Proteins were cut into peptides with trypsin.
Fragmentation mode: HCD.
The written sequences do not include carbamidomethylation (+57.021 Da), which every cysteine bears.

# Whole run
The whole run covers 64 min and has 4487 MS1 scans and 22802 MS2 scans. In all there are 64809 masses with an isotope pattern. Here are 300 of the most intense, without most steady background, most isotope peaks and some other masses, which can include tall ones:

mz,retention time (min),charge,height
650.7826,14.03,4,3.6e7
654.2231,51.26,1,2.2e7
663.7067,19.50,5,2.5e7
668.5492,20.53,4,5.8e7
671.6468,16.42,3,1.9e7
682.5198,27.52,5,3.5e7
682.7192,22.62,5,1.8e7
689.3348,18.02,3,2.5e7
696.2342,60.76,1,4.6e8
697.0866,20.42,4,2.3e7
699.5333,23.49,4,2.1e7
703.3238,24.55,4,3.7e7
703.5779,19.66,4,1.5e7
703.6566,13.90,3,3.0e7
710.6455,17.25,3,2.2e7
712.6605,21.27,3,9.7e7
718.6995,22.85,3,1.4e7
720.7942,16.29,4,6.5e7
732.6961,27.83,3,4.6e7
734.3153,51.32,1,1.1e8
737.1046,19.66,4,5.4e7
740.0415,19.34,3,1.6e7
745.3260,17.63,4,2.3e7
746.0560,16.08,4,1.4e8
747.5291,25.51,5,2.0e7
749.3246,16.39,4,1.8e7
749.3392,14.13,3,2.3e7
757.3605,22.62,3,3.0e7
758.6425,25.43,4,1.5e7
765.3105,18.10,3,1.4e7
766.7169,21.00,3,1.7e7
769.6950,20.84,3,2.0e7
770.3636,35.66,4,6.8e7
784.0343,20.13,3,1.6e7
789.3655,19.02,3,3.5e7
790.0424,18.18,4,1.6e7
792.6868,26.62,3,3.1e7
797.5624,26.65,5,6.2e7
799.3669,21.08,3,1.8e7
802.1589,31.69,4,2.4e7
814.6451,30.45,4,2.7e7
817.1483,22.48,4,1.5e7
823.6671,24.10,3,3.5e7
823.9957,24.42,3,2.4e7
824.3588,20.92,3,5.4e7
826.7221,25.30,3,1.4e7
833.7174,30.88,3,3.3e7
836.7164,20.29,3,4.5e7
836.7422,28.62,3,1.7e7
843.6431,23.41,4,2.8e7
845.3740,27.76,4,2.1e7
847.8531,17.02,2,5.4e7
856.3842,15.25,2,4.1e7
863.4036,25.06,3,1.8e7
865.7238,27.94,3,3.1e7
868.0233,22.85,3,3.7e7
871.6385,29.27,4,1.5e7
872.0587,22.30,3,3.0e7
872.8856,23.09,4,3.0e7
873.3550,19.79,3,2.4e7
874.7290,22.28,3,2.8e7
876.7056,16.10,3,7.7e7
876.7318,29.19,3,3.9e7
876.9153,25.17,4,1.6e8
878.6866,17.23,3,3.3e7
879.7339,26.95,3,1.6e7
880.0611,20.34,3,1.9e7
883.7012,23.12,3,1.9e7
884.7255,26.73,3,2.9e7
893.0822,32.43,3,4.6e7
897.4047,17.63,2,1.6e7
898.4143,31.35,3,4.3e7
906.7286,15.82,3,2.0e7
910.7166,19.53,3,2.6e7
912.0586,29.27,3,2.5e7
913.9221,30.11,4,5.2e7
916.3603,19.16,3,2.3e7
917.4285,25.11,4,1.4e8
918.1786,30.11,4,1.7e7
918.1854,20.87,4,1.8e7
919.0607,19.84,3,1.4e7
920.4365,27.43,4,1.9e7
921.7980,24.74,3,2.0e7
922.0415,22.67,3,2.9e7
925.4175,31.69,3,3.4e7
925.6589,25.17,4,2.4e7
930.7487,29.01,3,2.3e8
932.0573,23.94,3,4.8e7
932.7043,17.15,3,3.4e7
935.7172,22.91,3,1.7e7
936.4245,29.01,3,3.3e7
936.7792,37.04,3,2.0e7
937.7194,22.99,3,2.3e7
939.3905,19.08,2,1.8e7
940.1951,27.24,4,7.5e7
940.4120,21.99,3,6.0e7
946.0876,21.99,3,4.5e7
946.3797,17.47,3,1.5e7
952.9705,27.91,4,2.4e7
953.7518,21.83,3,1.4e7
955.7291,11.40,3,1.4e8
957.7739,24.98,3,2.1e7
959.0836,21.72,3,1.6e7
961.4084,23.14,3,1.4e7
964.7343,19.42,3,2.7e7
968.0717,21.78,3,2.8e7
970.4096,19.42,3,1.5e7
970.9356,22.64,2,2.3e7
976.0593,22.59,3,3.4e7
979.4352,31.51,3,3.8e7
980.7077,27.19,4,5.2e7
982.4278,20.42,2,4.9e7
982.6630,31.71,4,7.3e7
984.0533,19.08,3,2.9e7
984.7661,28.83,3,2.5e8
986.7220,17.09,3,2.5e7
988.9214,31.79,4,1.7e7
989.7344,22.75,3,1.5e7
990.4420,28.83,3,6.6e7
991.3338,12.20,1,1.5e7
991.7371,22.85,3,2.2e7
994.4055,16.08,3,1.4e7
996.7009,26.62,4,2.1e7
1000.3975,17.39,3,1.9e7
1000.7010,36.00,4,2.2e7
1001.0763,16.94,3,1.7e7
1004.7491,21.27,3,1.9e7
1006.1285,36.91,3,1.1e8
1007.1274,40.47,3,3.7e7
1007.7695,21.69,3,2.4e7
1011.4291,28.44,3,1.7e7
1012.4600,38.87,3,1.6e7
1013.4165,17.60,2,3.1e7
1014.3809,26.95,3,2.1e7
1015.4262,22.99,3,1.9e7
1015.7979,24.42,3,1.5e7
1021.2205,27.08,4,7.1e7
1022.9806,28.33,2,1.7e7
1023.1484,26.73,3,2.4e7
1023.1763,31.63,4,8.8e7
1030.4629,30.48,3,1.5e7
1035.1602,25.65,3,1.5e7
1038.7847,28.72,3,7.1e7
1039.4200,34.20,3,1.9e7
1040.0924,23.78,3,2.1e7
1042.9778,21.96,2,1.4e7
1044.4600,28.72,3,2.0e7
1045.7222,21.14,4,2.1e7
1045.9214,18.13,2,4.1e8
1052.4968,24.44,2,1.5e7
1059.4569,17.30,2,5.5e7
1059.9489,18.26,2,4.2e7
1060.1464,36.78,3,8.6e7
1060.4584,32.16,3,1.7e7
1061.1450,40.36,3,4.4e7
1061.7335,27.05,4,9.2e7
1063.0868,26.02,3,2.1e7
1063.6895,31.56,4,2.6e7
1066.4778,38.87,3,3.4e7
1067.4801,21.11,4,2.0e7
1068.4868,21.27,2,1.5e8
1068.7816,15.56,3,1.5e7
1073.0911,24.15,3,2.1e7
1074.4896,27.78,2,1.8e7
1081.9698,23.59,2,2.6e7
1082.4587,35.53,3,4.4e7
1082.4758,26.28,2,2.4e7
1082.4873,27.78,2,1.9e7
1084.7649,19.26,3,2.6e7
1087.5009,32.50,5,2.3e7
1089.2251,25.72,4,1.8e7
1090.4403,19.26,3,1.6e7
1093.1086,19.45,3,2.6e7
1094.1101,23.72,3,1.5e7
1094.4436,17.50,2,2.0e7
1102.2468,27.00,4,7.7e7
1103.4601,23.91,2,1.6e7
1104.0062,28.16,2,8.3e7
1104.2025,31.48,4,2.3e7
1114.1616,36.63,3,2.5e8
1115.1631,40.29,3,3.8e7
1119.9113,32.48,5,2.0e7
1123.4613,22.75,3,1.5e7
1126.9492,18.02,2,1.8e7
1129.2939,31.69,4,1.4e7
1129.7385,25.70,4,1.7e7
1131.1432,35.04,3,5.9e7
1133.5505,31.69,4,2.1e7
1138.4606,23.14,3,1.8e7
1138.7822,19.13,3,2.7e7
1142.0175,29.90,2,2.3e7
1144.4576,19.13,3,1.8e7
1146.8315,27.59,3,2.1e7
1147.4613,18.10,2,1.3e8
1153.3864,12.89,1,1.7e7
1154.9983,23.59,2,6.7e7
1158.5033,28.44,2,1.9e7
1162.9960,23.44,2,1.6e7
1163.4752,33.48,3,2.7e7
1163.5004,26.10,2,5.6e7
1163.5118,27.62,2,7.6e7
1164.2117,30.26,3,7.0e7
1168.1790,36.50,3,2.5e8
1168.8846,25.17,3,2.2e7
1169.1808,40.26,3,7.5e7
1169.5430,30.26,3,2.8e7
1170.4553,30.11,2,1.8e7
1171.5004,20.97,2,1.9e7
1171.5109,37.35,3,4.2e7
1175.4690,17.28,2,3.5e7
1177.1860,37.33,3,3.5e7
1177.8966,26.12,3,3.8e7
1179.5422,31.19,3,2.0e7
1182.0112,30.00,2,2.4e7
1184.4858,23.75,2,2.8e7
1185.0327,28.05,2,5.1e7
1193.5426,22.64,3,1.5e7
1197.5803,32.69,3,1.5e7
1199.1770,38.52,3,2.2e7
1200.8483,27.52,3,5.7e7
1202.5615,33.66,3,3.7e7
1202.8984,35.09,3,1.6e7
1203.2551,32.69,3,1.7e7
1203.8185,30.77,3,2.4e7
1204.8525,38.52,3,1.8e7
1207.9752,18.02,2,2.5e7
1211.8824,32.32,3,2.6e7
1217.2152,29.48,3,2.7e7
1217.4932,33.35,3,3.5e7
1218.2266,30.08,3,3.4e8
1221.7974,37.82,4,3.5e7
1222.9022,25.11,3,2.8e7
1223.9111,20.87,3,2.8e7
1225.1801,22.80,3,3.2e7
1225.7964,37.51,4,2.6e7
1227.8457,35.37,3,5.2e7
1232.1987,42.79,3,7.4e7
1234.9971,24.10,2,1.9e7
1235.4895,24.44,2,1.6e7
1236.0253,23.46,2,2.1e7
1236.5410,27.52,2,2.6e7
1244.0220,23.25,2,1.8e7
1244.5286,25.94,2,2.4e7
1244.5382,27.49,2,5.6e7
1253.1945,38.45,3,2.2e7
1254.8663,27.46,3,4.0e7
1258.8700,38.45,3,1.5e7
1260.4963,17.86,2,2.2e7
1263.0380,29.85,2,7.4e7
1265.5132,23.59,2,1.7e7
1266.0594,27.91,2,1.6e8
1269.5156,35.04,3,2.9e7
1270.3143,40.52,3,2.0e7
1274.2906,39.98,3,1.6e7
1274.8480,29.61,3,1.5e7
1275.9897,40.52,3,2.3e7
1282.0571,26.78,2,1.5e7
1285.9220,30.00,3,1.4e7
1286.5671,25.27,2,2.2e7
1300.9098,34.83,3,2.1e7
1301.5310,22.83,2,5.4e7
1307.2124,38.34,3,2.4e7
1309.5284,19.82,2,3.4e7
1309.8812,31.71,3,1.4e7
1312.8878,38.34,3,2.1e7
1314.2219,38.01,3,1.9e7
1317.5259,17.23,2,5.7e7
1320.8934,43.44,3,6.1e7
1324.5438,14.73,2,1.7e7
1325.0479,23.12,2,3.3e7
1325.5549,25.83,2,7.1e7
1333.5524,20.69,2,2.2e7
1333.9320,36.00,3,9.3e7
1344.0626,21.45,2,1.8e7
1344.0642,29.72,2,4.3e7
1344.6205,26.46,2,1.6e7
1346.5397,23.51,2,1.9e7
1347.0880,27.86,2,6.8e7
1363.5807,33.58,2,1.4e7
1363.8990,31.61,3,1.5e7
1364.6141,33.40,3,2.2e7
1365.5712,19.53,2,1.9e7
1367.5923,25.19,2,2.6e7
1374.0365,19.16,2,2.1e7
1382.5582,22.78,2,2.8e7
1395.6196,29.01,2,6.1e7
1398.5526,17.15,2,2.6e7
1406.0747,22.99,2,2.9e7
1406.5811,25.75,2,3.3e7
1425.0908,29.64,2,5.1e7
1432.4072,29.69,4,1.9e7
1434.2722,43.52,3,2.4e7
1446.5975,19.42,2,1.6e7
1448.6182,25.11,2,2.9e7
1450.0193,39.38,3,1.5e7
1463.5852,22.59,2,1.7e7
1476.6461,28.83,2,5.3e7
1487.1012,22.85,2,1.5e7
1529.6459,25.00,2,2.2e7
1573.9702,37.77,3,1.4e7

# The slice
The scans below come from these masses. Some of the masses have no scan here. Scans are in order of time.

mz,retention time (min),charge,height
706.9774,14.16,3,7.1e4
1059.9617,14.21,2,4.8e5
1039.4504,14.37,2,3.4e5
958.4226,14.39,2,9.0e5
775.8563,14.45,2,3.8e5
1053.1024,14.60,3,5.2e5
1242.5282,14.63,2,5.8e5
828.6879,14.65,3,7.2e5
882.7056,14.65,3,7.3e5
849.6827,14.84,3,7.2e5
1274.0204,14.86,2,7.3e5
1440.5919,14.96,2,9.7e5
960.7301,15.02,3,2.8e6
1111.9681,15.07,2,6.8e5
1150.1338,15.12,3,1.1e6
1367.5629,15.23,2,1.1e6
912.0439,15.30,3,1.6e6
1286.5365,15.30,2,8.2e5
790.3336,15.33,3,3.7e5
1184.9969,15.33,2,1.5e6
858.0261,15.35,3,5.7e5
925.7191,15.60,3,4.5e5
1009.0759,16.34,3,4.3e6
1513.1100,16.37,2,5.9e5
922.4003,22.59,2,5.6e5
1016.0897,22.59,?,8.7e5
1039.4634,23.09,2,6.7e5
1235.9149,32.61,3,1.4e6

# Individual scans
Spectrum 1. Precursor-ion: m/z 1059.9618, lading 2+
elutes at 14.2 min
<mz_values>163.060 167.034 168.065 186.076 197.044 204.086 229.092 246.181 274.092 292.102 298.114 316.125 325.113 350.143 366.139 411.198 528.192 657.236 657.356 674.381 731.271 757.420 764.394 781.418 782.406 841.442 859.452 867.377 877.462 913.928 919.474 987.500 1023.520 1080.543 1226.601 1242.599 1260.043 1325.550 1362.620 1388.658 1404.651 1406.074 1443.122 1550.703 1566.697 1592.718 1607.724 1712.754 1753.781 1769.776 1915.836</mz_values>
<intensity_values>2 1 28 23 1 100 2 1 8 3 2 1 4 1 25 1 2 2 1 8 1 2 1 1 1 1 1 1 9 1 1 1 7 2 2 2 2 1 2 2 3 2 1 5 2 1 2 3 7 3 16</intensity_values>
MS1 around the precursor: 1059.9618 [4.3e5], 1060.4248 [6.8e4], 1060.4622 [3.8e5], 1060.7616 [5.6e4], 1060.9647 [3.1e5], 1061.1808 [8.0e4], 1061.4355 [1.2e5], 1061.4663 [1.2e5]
Annotation: 246.181 [y2]; 229.092 [b3]; 411.198 [b5-H2O]; 168.065 [HexNAc-2H2O]; 186.076 [HexNAc-H2O]; 204.086 [HexNAc]; 366.139 [HexHexNAc]; 528.192 [Hex2HexNAc]; 674.381 [Y0]; 877.462 [Y1]; 1023.520 [Y1+Fuc]; 1080.543 [Y2]; 1226.601 [Y2+Fuc]; 1242.599 [Y3]; 1404.651 [Y4]; 1566.697 [Y5]
First choice: GGNLSVK, glycosylated (about 1445 Da of glycan, composition uncertain) (prob. 90%)

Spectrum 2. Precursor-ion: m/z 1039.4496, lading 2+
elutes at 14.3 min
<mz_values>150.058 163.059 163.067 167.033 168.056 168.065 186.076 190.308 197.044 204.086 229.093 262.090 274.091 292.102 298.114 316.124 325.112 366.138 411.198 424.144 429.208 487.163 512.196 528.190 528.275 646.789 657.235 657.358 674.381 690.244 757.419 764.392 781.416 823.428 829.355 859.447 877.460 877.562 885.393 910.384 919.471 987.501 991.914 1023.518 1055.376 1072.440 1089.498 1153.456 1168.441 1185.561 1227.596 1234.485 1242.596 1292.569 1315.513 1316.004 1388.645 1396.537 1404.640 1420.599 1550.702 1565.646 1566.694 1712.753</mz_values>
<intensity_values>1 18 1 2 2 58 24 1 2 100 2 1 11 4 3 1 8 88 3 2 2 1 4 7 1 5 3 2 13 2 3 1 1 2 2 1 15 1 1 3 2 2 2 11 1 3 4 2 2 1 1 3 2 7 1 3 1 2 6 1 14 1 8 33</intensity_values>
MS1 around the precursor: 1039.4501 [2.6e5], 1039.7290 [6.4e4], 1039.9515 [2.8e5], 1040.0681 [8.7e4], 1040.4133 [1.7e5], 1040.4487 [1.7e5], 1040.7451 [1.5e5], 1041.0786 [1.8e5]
Annotation: 229.093 [b3]; 429.208 [b5]; 528.275 [b6]; 411.198 [b5-H2O]; 168.065 [HexNAc-2H2O]; 186.076 [HexNAc-H2O]; 204.086 [HexNAc]; 366.138 [HexHexNAc]; 512.196 [HexHexNAcFuc]; 528.190 [Hex2HexNAc]; 674.381 [Y0]; 877.460 [Y1]; 1023.518 [Y1+Fuc]; 1242.596 [Y3]; 1404.640 [Y4]; 1566.694 [Y5]
First choice: GGNLSVK with an N-glycan of about 1404 Da, composition not settled (prob. 90%)

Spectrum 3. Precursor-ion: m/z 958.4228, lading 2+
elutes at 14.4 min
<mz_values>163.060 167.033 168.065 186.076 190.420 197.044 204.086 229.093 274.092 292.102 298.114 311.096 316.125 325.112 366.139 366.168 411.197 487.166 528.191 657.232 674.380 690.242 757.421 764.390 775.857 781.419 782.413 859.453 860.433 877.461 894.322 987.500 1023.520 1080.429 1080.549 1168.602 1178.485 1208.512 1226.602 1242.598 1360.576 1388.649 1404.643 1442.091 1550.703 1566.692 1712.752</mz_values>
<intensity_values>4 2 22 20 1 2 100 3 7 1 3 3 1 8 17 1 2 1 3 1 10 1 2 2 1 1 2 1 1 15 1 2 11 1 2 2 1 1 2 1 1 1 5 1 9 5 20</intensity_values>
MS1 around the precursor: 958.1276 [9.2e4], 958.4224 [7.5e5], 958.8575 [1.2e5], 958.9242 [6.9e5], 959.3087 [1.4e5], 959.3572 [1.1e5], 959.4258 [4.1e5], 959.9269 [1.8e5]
Annotation: none
First choice: no peptide assigned

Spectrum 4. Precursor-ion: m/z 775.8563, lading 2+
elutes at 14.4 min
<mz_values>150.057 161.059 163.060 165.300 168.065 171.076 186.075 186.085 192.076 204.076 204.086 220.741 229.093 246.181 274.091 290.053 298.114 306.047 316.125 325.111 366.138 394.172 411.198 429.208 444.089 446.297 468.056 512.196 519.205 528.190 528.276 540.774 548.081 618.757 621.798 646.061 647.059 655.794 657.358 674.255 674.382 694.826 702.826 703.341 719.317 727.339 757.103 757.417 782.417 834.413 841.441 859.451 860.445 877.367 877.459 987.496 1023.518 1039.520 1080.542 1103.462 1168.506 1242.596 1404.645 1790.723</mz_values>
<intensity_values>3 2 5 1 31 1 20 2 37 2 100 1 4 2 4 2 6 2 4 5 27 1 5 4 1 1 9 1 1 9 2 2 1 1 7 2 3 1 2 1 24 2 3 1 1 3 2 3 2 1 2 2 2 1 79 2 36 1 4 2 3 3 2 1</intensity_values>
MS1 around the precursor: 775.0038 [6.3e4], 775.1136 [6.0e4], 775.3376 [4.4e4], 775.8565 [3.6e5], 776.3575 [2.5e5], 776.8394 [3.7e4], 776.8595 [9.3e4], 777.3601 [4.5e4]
Annotation: 246.181 [y2]; 446.297 [y4]; 229.093 [b3]; 429.208 [b5]; 528.276 [b6]; 411.198 [b5-H2O]; 168.065 [HexNAc-2H2O]; 186.075 [HexNAc-H2O]; 204.086 [HexNAc]; 366.138 [HexHexNAc]; 512.196 [HexHexNAcFuc]; 528.190 [Hex2HexNAc]; 540.774 [Y2++]; 621.798 [Y3++]; 674.382 [Y0]; 702.826 [Y4++]; 877.459 [Y1]; 1023.518 [Y1+Fuc]; 1080.542 [Y2]; 1242.596 [Y3]; 1404.645 [Y4]
First choice: GGN(HexNAc2Hex2Fuc1)LSVK (prob. 90%)

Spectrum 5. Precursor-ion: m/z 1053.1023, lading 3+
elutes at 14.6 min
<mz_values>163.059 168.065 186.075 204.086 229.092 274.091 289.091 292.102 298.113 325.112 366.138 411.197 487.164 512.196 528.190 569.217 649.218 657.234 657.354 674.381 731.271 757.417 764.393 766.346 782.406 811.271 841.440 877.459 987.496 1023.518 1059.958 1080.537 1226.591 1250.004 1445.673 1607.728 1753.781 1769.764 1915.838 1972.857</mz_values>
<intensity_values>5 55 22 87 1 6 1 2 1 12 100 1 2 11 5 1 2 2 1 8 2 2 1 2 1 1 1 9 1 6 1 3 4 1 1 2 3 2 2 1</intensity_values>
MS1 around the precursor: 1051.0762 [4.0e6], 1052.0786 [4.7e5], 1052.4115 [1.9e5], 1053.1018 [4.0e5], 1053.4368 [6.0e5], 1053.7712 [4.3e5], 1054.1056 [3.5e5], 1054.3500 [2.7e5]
Annotation: none
First choice: none found

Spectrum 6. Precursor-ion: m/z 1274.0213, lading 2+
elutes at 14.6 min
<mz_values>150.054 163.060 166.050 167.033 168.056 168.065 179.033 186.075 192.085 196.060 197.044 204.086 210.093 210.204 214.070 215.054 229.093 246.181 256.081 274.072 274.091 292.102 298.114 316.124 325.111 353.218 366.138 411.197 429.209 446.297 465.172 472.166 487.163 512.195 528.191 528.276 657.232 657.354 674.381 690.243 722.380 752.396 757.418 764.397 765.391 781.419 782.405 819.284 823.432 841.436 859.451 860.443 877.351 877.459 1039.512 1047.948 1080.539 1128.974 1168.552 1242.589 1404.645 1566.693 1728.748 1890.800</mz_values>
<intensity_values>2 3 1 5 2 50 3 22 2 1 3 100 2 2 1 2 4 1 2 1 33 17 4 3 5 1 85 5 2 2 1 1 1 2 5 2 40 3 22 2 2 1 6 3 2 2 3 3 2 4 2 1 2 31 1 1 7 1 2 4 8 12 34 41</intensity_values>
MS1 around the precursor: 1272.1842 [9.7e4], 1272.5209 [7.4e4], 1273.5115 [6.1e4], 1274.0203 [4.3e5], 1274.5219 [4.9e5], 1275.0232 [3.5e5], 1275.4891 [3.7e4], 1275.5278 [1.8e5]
Annotation: 246.181 [y2]; 446.297 [y4]; 229.093 [b3]; 429.209 [b5]; 528.276 [b6]; 411.197 [b5-H2O]; 168.065 [HexNAc-2H2O]; 186.075 [HexNAc-H2O]; 204.086 [HexNAc]; 274.091 [NeuAc-H2O]; 292.102 [NeuAc]; 366.138 [HexHexNAc]; 528.191 [Hex2HexNAc]; 657.232 [HexHexNAcNeuAc]; 674.381 [Y0]; 877.459 [Y1]; 1080.539 [Y2]; 1242.589 [Y3]; 1404.645 [Y4]; 1566.693 [Y5]
First choice: GGNLSVK with an N-glycan of about 1873 Da, composition not settled (prob. 90%)

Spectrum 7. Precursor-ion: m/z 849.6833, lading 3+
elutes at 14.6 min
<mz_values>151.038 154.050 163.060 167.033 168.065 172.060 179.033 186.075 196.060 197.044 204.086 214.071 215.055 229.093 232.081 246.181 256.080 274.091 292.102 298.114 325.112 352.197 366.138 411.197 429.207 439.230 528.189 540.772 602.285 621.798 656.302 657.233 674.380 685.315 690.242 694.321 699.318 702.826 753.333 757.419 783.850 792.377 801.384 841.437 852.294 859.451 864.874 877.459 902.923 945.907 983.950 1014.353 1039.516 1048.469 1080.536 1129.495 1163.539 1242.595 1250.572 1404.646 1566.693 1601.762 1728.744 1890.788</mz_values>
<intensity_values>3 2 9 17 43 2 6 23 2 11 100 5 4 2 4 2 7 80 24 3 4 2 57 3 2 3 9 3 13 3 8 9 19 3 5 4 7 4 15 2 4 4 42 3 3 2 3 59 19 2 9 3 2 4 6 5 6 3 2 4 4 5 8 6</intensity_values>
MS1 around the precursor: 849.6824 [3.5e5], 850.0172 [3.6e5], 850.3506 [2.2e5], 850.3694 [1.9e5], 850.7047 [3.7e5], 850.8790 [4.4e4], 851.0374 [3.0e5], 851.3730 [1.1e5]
Annotation: 246.181 [y2]; 229.093 [b3]; 429.207 [b5]; 411.197 [b5-H2O]; 168.065 [HexNAc-2H2O]; 186.075 [HexNAc-H2O]; 204.086 [HexNAc]; 274.091 [NeuAc-H2O]; 292.102 [NeuAc]; 366.138 [HexHexNAc]; 439.230 [Y1++]; 528.189 [Hex2HexNAc]; 540.772 [Y2++]; 621.798 [Y3++]; 657.233 [HexHexNAcNeuAc]; 674.380 [Y0]; 702.826 [Y4++]; 783.850 [Y5++]; 877.459 [Y1]; 1080.536 [Y2]; 1242.595 [Y3]; 1404.646 [Y4]; 1566.693 [Y5]
First choice: GGN(HexNAc3Hex6NeuAc1)LSVK (prob. 90%)

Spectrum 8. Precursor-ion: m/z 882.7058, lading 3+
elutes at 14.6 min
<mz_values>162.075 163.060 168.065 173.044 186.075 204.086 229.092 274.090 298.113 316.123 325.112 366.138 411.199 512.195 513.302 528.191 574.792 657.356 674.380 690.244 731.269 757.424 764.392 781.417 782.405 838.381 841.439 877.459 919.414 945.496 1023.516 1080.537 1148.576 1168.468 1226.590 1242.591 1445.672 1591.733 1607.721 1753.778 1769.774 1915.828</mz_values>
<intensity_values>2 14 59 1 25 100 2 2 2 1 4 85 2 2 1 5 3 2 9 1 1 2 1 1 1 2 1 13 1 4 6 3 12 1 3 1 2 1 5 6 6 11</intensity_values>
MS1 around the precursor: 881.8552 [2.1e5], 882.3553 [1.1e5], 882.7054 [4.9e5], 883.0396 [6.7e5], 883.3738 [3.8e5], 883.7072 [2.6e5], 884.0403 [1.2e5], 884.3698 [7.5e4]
Annotation: none
First choice: no peptide assigned

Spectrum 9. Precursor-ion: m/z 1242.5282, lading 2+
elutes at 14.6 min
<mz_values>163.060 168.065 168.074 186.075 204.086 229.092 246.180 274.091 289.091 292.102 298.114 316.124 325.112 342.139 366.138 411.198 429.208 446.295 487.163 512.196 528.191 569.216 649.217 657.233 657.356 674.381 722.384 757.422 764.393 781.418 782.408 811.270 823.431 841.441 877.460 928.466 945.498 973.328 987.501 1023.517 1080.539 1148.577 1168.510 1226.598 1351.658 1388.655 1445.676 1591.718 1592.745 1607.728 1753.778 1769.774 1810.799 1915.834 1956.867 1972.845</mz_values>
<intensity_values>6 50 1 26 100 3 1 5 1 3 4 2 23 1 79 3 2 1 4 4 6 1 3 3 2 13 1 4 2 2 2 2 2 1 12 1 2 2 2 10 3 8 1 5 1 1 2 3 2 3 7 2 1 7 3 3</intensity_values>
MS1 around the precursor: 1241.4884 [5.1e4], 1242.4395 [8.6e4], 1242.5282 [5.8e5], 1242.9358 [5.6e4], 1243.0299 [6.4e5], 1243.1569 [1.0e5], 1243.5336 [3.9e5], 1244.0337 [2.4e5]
Annotation: 246.180 [y2]; 446.295 [y4]; 229.092 [b3]; 429.208 [b5]; 411.198 [b5-H2O]; 168.065 [HexNAc-2H2O]; 186.075 [HexNAc-H2O]; 204.086 [HexNAc]; 366.138 [HexHexNAc]; 512.196 [HexHexNAcFuc]; 528.191 [Hex2HexNAc]; 674.381 [Y0]; 877.460 [Y1]; 1023.517 [Y1+Fuc]; 1080.539 [Y2]; 1226.598 [Y2+Fuc]
First choice: GGNLSVK with an N-glycan of about 1810 Da, composition not settled (prob. 90%)

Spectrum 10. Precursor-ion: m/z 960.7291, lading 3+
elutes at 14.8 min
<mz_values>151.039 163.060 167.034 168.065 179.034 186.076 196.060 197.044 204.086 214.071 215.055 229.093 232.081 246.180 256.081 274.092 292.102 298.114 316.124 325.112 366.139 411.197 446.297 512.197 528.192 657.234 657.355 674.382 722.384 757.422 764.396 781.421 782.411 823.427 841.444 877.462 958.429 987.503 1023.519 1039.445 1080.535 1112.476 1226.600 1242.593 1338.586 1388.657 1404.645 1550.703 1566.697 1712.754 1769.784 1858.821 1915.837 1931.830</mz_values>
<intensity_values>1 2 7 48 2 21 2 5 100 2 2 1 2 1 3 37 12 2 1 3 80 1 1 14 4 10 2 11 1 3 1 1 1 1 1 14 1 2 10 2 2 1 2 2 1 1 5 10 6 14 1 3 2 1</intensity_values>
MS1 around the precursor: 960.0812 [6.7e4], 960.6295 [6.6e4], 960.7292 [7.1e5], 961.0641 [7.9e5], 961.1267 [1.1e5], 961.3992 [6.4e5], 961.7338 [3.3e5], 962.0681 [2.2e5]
Annotation: 246.180 [y2]; 446.297 [y4]; 229.093 [b3]; 411.197 [b5-H2O]; 168.065 [HexNAc-2H2O]; 186.076 [HexNAc-H2O]; 204.086 [HexNAc]; 274.092 [NeuAc-H2O]; 292.102 [NeuAc]; 366.139 [HexHexNAc]; 512.197 [HexHexNAcFuc]; 528.192 [Hex2HexNAc]; 657.234 [HexHexNAcNeuAc]; 674.382 [Y0]; 877.462 [Y1]; 1023.519 [Y1+Fuc]; 1080.535 [Y2]; 1226.600 [Y2+Fuc]; 1242.593 [Y3]; 1404.645 [Y4]; 1566.697 [Y5]
First choice: GGNLSVK with an N-glycan of about 2206 Da, composition not settled (prob. 90%)

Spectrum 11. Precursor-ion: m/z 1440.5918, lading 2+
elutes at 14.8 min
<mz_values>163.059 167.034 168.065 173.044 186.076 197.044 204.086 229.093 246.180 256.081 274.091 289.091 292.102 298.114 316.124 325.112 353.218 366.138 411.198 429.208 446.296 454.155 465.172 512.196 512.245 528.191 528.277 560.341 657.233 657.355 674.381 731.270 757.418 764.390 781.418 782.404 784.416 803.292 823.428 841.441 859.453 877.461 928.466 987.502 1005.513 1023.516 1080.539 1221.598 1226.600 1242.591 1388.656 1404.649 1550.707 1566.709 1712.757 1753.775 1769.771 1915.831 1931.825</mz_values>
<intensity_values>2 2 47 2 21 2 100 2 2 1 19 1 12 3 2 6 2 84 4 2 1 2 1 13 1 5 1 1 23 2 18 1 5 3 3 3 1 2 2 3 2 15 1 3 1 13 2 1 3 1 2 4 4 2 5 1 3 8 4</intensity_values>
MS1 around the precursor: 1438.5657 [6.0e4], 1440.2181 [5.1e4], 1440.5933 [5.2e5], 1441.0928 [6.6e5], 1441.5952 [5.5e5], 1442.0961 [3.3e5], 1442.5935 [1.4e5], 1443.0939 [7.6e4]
Annotation: 246.180 [y2]; 446.296 [y4]; 560.341 [y5]; 229.093 [b3]; 429.208 [b5]; 528.277 [b6]; 411.198 [b5-H2O]; 168.065 [HexNAc-2H2O]; 186.076 [HexNAc-H2O]; 204.086 [HexNAc]; 274.091 [NeuAc-H2O]; 292.102 [NeuAc]; 366.138 [HexHexNAc]; 512.196 [HexHexNAcFuc]; 528.191 [Hex2HexNAc]; 657.233 [HexHexNAcNeuAc]; 674.381 [Y0]; 877.461 [Y1]; 1023.516 [Y1+Fuc]; 1080.539 [Y2]; 1226.600 [Y2+Fuc]; 1242.591 [Y3]; 1404.649 [Y4]; 1566.709 [Y5]
First choice: GGNLSVK with an N-glycan of about 2206 Da, composition not settled (prob. 90%)

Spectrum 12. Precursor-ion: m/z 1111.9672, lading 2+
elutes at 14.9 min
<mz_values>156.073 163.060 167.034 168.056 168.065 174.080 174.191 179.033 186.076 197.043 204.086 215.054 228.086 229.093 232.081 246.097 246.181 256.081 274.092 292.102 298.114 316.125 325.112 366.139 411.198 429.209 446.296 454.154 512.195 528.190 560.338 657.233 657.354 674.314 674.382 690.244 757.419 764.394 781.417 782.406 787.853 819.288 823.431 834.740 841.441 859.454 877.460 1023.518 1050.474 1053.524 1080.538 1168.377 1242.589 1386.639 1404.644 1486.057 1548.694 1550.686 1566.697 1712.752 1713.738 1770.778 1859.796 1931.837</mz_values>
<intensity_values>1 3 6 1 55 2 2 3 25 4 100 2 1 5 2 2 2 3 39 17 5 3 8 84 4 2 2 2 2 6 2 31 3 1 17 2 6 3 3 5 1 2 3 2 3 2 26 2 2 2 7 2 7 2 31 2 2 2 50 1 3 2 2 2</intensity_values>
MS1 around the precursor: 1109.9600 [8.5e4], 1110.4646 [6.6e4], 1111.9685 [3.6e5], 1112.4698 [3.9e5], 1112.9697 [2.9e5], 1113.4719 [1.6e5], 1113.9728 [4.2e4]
Annotation: 246.181 [y2]; 446.296 [y4]; 560.338 [y5]; 229.093 [b3]; 429.209 [b5]; 411.198 [b5-H2O]; 168.065 [HexNAc-2H2O]; 186.076 [HexNAc-H2O]; 204.086 [HexNAc]; 274.092 [NeuAc-H2O]; 292.102 [NeuAc]; 366.139 [HexHexNAc]; 528.190 [Hex2HexNAc]; 657.233 [HexHexNAcNeuAc]; 674.382 [Y0]; 877.460 [Y1]; 1080.538 [Y2]; 1242.589 [Y3]; 1404.644 [Y4]; 1566.697 [Y5]
First choice: GGNLSVK, glycosylated (about 1549 Da of glycan, composition uncertain) (prob. 90%)

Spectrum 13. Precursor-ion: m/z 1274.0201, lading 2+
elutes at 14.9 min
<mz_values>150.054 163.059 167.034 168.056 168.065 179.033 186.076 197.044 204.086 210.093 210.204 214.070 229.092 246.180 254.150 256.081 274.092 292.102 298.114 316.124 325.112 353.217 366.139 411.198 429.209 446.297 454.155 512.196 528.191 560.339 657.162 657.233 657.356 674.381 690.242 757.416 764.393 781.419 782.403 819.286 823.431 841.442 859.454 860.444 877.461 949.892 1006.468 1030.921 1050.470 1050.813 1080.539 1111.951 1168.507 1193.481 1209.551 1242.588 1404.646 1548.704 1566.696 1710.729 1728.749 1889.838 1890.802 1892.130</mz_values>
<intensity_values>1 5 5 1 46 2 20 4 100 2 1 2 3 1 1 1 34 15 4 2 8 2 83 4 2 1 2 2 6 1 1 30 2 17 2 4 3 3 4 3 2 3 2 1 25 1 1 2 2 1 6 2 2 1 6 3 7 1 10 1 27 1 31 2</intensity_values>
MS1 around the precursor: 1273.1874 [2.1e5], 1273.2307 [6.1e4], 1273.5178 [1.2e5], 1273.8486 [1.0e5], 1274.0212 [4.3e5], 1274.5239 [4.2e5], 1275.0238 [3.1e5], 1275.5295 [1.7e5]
Annotation: 246.180 [y2]; 446.297 [y4]; 560.339 [y5]; 229.092 [b3]; 429.209 [b5]; 411.198 [b5-H2O]; 168.065 [HexNAc-2H2O]; 186.076 [HexNAc-H2O]; 204.086 [HexNAc]; 274.092 [NeuAc-H2O]; 292.102 [NeuAc]; 366.139 [HexHexNAc]; 528.191 [Hex2HexNAc]; 657.233 [HexHexNAcNeuAc]; 674.381 [Y0]; 877.461 [Y1]; 1080.539 [Y2]; 1242.588 [Y3]; 1404.646 [Y4]; 1566.696 [Y5]
First choice: GGNLSVK carrying about 1873 Da of N-glycan of unsettled composition (prob. 90%)

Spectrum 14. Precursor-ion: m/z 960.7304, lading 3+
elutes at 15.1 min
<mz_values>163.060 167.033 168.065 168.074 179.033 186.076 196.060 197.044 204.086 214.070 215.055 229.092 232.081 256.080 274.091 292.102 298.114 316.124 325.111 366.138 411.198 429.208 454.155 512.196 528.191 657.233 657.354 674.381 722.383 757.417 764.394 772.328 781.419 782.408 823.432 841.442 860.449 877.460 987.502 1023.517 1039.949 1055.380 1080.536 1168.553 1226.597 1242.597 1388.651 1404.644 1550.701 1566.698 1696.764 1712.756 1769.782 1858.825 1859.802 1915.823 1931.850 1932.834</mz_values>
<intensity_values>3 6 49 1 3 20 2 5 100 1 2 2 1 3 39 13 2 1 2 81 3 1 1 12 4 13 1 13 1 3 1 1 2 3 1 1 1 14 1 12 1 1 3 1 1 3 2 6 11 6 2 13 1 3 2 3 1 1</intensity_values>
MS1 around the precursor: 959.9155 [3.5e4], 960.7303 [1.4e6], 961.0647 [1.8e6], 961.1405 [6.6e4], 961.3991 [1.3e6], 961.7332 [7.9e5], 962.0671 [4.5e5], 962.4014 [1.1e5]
Annotation: 229.092 [b3]; 429.208 [b5]; 411.198 [b5-H2O]; 168.065 [HexNAc-2H2O]; 186.076 [HexNAc-H2O]; 204.086 [HexNAc]; 274.091 [NeuAc-H2O]; 292.102 [NeuAc]; 366.138 [HexHexNAc]; 512.196 [HexHexNAcFuc]; 528.191 [Hex2HexNAc]; 657.233 [HexHexNAcNeuAc]; 674.381 [Y0]; 877.460 [Y1]; 1023.517 [Y1+Fuc]; 1080.536 [Y2]; 1226.597 [Y2+Fuc]; 1242.597 [Y3]; 1404.644 [Y4]; 1566.698 [Y5]
First choice: GGNLSVK with an N-glycan of about 2206 Da, composition not settled (prob. 90%)

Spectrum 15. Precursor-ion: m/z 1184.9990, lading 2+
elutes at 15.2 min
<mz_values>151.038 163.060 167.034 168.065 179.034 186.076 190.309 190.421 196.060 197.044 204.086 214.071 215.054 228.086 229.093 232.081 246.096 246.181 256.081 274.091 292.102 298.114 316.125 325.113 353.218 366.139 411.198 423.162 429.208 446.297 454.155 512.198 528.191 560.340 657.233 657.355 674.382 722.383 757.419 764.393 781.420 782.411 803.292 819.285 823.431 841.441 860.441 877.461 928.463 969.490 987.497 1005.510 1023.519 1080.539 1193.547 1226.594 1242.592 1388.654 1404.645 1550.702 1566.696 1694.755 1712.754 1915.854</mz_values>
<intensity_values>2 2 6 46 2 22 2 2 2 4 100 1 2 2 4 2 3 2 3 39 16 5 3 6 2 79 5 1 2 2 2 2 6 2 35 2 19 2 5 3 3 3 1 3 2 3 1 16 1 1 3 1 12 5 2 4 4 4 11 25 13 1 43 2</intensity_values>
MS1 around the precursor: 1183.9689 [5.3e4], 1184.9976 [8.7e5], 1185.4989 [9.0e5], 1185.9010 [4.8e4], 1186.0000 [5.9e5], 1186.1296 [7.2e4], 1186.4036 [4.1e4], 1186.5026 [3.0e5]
Annotation: 246.181 [y2]; 446.297 [y4]; 560.340 [y5]; 229.093 [b3]; 429.208 [b5]; 411.198 [b5-H2O]; 168.065 [HexNAc-2H2O]; 186.076 [HexNAc-H2O]; 204.086 [HexNAc]; 274.091 [NeuAc-H2O]; 292.102 [NeuAc]; 366.139 [HexHexNAc]; 512.198 [HexHexNAcFuc]; 528.191 [Hex2HexNAc]; 657.233 [HexHexNAcNeuAc]; 674.382 [Y0]; 877.461 [Y1]; 1023.519 [Y1+Fuc]; 1080.539 [Y2]; 1226.594 [Y2+Fuc]; 1242.592 [Y3]; 1404.645 [Y4]; 1566.696 [Y5]
First choice: GGN(HexNAc3Hex4Fuc1NeuAc1)LSVK (prob. 90%)

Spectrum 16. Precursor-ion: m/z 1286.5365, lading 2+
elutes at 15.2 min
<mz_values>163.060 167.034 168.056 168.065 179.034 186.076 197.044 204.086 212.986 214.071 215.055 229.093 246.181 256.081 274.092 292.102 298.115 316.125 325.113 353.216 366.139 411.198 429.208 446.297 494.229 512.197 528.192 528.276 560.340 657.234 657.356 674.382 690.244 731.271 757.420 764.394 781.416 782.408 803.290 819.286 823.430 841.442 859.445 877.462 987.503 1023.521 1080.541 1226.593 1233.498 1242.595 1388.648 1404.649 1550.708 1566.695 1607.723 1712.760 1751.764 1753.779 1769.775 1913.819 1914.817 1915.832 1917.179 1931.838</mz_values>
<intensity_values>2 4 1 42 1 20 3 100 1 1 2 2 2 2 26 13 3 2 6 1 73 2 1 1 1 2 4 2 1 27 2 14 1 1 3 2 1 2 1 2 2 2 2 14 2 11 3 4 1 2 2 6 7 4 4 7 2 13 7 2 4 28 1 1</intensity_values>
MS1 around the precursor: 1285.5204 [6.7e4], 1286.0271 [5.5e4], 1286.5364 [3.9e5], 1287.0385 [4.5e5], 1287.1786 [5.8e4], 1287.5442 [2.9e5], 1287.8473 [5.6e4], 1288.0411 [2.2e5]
Annotation: 246.181 [y2]; 446.297 [y4]; 560.340 [y5]; 229.093 [b3]; 429.208 [b5]; 528.276 [b6]; 411.198 [b5-H2O]; 168.065 [HexNAc-2H2O]; 186.076 [HexNAc-H2O]; 204.086 [HexNAc]; 274.092 [NeuAc-H2O]; 292.102 [NeuAc]; 366.139 [HexHexNAc]; 512.197 [HexHexNAcFuc]; 528.192 [Hex2HexNAc]; 657.234 [HexHexNAcNeuAc]; 674.382 [Y0]; 877.462 [Y1]; 1023.521 [Y1+Fuc]; 1080.541 [Y2]; 1226.593 [Y2+Fuc]; 1242.595 [Y3]; 1404.649 [Y4]; 1566.695 [Y5]
First choice: GGN(HexNAc4Hex4Fuc1NeuAc1)LSVK (prob. 90%)

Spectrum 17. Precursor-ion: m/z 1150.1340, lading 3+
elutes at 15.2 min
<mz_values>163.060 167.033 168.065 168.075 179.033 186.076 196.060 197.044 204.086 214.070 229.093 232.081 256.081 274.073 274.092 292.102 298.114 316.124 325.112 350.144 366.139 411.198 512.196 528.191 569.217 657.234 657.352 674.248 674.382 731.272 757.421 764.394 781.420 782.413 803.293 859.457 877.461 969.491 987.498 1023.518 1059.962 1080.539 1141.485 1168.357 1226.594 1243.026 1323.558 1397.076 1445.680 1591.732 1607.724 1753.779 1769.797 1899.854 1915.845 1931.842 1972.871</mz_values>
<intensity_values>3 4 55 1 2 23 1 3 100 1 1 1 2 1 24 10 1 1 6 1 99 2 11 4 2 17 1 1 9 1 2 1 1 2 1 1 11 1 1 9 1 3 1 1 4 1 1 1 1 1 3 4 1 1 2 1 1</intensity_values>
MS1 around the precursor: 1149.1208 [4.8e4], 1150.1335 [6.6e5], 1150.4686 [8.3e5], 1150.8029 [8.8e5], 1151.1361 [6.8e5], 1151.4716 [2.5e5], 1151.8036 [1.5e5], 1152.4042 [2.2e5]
Annotation: none
First choice: none found

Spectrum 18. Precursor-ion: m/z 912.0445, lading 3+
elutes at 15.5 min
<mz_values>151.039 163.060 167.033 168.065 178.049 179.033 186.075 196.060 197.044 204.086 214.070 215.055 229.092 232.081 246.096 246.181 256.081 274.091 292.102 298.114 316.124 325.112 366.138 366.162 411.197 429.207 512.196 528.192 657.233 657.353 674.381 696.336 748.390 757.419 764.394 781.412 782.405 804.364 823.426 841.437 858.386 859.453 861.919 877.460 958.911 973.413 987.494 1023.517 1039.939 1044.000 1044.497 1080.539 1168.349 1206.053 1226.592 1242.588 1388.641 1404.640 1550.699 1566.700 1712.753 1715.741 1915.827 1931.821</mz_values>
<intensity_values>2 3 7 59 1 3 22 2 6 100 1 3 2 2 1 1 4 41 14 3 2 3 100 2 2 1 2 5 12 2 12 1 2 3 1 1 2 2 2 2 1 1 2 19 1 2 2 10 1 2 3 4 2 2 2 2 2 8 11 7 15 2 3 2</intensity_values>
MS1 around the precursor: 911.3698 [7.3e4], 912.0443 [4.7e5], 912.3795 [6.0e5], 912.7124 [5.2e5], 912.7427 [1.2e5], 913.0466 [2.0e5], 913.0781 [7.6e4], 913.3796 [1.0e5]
Annotation: 246.181 [y2]; 229.092 [b3]; 429.207 [b5]; 411.197 [b5-H2O]; 168.065 [HexNAc-2H2O]; 186.075 [HexNAc-H2O]; 204.086 [HexNAc]; 274.091 [NeuAc-H2O]; 292.102 [NeuAc]; 366.138 [HexHexNAc]; 512.196 [HexHexNAcFuc]; 528.192 [Hex2HexNAc]; 657.233 [HexHexNAcNeuAc]; 674.381 [Y0]; 877.460 [Y1]; 1023.517 [Y1+Fuc]; 1080.539 [Y2]; 1226.592 [Y2+Fuc]; 1242.588 [Y3]; 1404.640 [Y4]; 1566.700 [Y5]
First choice: GGN(HexNAc4Hex5Fuc1NeuAc1)LSVK (prob. 90%)

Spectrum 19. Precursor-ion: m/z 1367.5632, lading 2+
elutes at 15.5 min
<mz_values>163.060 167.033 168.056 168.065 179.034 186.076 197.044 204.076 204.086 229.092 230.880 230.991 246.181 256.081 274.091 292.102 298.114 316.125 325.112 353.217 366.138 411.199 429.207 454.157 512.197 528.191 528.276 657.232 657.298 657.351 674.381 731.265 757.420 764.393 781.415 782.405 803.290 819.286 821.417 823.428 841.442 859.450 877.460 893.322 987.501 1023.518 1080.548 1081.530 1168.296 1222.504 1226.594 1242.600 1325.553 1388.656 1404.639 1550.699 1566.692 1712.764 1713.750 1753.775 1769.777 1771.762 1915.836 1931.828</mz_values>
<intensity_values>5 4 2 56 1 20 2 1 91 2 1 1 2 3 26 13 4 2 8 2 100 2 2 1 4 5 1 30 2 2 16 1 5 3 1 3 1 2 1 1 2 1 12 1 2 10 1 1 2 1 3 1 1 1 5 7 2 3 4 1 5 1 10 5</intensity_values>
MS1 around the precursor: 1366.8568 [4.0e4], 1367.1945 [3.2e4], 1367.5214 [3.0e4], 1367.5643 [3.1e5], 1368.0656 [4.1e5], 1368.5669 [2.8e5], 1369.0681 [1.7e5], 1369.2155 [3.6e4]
Annotation: 246.181 [y2]; 229.092 [b3]; 429.207 [b5]; 528.276 [b6]; 411.199 [b5-H2O]; 168.065 [HexNAc-2H2O]; 186.076 [HexNAc-H2O]; 204.086 [HexNAc]; 274.091 [NeuAc-H2O]; 292.102 [NeuAc]; 366.138 [HexHexNAc]; 512.197 [HexHexNAcFuc]; 528.191 [Hex2HexNAc]; 657.232 [HexHexNAcNeuAc]; 674.381 [Y0]; 877.460 [Y1]; 1023.518 [Y1+Fuc]; 1080.548 [Y2]; 1226.594 [Y2+Fuc]; 1242.600 [Y3]; 1404.639 [Y4]; 1566.692 [Y5]
First choice: GGN(HexNAc4Hex5Fuc1NeuAc1)LSVK (prob. 90%)

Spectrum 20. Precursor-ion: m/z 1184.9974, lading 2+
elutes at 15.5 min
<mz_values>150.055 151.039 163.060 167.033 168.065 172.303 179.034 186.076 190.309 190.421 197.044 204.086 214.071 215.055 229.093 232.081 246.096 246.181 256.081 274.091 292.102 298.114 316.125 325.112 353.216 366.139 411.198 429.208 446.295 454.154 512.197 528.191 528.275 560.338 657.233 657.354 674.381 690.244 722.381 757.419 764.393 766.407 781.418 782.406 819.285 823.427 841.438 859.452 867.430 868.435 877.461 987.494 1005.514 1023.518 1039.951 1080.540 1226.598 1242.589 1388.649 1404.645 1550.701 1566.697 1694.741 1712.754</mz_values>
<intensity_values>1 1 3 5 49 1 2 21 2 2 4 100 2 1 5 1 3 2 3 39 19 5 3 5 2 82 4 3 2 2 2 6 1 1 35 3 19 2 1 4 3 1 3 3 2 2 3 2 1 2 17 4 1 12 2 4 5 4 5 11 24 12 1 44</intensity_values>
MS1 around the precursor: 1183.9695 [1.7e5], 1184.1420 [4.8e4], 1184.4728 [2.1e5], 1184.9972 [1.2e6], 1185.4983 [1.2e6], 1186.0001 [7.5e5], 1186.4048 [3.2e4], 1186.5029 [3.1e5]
Annotation: 246.181 [y2]; 446.295 [y4]; 560.338 [y5]; 229.093 [b3]; 429.208 [b5]; 528.275 [b6]; 411.198 [b5-H2O]; 168.065 [HexNAc-2H2O]; 186.076 [HexNAc-H2O]; 204.086 [HexNAc]; 274.091 [NeuAc-H2O]; 292.102 [NeuAc]; 366.139 [HexHexNAc]; 512.197 [HexHexNAcFuc]; 528.191 [Hex2HexNAc]; 657.233 [HexHexNAcNeuAc]; 674.381 [Y0]; 877.461 [Y1]; 1023.518 [Y1+Fuc]; 1080.540 [Y2]; 1226.598 [Y2+Fuc]; 1242.589 [Y3]; 1404.645 [Y4]; 1566.697 [Y5]
First choice: GGN(HexNAc3Hex4Fuc1NeuAc1)LSVK (prob. 90%)

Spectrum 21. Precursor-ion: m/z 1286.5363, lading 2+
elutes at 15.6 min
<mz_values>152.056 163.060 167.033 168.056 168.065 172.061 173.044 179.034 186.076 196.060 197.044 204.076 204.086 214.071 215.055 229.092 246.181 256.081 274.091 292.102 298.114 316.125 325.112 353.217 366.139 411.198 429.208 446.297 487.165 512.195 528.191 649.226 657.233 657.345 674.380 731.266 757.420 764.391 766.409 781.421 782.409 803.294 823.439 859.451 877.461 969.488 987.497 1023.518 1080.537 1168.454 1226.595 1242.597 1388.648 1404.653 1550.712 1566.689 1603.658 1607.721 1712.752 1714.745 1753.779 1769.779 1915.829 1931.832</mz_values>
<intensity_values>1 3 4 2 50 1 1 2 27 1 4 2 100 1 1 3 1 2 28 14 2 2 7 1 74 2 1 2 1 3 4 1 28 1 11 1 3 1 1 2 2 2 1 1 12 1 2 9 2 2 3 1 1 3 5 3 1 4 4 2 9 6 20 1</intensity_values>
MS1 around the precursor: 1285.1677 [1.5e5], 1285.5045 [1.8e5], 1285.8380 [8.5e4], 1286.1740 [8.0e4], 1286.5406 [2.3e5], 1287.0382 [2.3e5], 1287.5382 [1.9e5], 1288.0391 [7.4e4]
Annotation: 246.181 [y2]; 446.297 [y4]; 229.092 [b3]; 429.208 [b5]; 411.198 [b5-H2O]; 168.065 [HexNAc-2H2O]; 186.076 [HexNAc-H2O]; 204.086 [HexNAc]; 274.091 [NeuAc-H2O]; 292.102 [NeuAc]; 366.139 [HexHexNAc]; 512.195 [HexHexNAcFuc]; 528.191 [Hex2HexNAc]; 657.233 [HexHexNAcNeuAc]; 674.380 [Y0]; 877.461 [Y1]; 1023.518 [Y1+Fuc]; 1080.537 [Y2]; 1226.595 [Y2+Fuc]; 1242.597 [Y3]; 1404.653 [Y4]; 1566.689 [Y5]
First choice: GGN(HexNAc4Hex4Fuc1NeuAc1)LSVK (prob. 90%)

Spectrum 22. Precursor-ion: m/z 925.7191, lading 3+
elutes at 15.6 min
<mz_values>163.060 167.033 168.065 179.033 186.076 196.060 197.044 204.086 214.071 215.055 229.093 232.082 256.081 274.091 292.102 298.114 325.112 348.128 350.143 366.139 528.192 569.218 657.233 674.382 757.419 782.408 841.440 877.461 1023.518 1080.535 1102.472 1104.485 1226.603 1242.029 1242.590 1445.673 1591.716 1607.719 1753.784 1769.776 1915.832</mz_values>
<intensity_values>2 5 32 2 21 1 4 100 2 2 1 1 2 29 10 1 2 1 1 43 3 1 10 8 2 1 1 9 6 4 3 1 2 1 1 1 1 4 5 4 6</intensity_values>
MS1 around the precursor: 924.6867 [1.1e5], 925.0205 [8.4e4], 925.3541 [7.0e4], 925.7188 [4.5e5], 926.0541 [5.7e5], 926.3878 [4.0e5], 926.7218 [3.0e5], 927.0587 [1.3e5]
Annotation: none
First choice: no confident match

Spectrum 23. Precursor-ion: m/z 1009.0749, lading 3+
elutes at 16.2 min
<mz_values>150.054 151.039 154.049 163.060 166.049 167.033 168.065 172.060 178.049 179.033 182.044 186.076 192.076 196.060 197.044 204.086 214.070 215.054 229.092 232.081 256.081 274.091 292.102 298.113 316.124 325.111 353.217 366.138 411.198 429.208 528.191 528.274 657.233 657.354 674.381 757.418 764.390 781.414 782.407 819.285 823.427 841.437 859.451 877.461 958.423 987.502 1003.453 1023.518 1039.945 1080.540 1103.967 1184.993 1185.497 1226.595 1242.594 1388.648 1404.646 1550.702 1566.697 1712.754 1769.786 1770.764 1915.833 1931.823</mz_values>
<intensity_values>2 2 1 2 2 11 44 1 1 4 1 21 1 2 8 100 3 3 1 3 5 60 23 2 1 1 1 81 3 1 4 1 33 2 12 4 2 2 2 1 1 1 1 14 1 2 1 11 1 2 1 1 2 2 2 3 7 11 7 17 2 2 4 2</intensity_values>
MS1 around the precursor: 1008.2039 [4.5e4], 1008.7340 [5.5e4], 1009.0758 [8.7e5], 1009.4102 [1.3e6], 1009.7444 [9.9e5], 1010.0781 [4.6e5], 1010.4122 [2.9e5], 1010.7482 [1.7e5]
Annotation: 229.092 [b3]; 429.208 [b5]; 528.274 [b6]; 411.198 [b5-H2O]; 168.065 [HexNAc-2H2O]; 186.076 [HexNAc-H2O]; 204.086 [HexNAc]; 274.091 [NeuAc-H2O]; 292.102 [NeuAc]; 366.138 [HexHexNAc]; 528.191 [Hex2HexNAc]; 657.233 [HexHexNAcNeuAc]; 674.381 [Y0]; 877.461 [Y1]; 1023.518 [Y1+Fuc]; 1080.540 [Y2]; 1226.595 [Y2+Fuc]; 1242.594 [Y3]; 1404.646 [Y4]; 1566.697 [Y5]
First choice: GGN(HexNAc4Hex5Fuc1NeuAc2)LSVK (prob. 90%)

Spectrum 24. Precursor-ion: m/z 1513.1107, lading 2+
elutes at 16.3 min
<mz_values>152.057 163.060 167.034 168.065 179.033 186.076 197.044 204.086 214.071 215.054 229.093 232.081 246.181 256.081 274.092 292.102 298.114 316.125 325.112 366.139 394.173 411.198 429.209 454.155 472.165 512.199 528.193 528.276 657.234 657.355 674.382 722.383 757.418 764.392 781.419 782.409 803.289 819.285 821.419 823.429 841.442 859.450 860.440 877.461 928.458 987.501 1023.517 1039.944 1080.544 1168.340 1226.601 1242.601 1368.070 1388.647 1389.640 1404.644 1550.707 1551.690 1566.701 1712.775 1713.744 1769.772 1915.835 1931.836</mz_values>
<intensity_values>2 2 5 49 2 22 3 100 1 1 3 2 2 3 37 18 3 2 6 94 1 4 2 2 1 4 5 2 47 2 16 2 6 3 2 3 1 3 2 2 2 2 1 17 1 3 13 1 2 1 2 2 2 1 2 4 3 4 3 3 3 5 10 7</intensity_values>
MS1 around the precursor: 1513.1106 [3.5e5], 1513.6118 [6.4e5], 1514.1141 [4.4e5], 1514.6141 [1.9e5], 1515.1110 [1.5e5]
Annotation: 246.181 [y2]; 229.093 [b3]; 429.209 [b5]; 528.276 [b6]; 411.198 [b5-H2O]; 168.065 [HexNAc-2H2O]; 186.076 [HexNAc-H2O]; 204.086 [HexNAc]; 274.092 [NeuAc-H2O]; 292.102 [NeuAc]; 366.139 [HexHexNAc]; 512.199 [HexHexNAcFuc]; 528.193 [Hex2HexNAc]; 657.234 [HexHexNAcNeuAc]; 674.382 [Y0]; 877.461 [Y1]; 1023.517 [Y1+Fuc]; 1080.544 [Y2]; 1226.601 [Y2+Fuc]; 1242.601 [Y3]; 1404.644 [Y4]; 1566.701 [Y5]
First choice: GGN(HexNAc4Hex5Fuc1NeuAc2)LSVK (prob. 90%)

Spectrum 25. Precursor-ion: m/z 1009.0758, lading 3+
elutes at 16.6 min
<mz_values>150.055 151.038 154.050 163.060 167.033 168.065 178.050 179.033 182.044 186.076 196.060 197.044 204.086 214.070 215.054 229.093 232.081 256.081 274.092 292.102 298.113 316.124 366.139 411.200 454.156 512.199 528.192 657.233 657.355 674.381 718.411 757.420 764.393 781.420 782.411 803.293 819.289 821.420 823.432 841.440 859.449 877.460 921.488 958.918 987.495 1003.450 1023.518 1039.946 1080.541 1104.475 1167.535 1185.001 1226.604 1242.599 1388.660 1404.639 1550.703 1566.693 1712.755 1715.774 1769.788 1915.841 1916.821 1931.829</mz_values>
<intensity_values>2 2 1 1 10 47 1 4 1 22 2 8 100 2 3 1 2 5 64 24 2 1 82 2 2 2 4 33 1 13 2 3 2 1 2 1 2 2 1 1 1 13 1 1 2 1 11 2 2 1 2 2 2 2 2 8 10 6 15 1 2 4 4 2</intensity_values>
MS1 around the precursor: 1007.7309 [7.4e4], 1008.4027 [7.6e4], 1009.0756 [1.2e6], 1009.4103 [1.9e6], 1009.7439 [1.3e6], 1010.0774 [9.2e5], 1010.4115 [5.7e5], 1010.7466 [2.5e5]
Annotation: none
First choice: not identified

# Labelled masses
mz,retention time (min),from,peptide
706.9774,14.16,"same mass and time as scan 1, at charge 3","GGNLSVK, glycosylated (about 1445 Da of glycan, composition uncertain)"
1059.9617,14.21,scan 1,"GGNLSVK, glycosylated (about 1445 Da of glycan, composition uncertain)"
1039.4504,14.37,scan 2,GGNLSVK carrying about 1404 Da of N-glycan of unsettled composition
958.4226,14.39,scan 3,not assigned
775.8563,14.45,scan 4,GGN(HexNAc2Hex2Fuc1)LSVK
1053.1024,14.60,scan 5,not assigned
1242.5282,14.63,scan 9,"GGNLSVK, glycosylated (about 1810 Da of glycan, composition uncertain)"
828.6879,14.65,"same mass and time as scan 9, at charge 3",GGNLSVK carrying about 1810 Da of N-glycan of unsettled composition
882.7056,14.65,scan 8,not assigned
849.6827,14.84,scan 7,GGN(HexNAc3Hex6NeuAc1)LSVK
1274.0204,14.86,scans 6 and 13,GGNLSVK carrying about 1873 Da of N-glycan of unsettled composition
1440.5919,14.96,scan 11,"GGNLSVK with an N-glycan of about 2206 Da, composition not settled"
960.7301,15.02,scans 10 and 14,GGNLSVK carrying about 2206 Da of N-glycan of unsettled composition
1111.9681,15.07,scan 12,"GGNLSVK with an N-glycan of about 1549 Da, composition not settled"
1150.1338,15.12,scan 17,not assigned
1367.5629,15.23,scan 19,GGN(HexNAc4Hex5Fuc1NeuAc1)LSVK
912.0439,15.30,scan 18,GGN(HexNAc4Hex5Fuc1NeuAc1)LSVK
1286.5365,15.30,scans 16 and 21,GGN(HexNAc4Hex4Fuc1NeuAc1)LSVK
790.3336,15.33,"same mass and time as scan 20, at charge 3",GGN(HexNAc3Hex4Fuc1NeuAc1)LSVK
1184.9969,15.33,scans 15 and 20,GGN(HexNAc3Hex4Fuc1NeuAc1)LSVK
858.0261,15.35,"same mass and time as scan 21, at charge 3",GGN(HexNAc4Hex4Fuc1NeuAc1)LSVK
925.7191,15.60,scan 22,not assigned
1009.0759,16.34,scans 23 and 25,GGN(HexNAc4Hex5Fuc1NeuAc2)LSVK
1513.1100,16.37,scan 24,GGN(HexNAc4Hex5Fuc1NeuAc2)LSVK
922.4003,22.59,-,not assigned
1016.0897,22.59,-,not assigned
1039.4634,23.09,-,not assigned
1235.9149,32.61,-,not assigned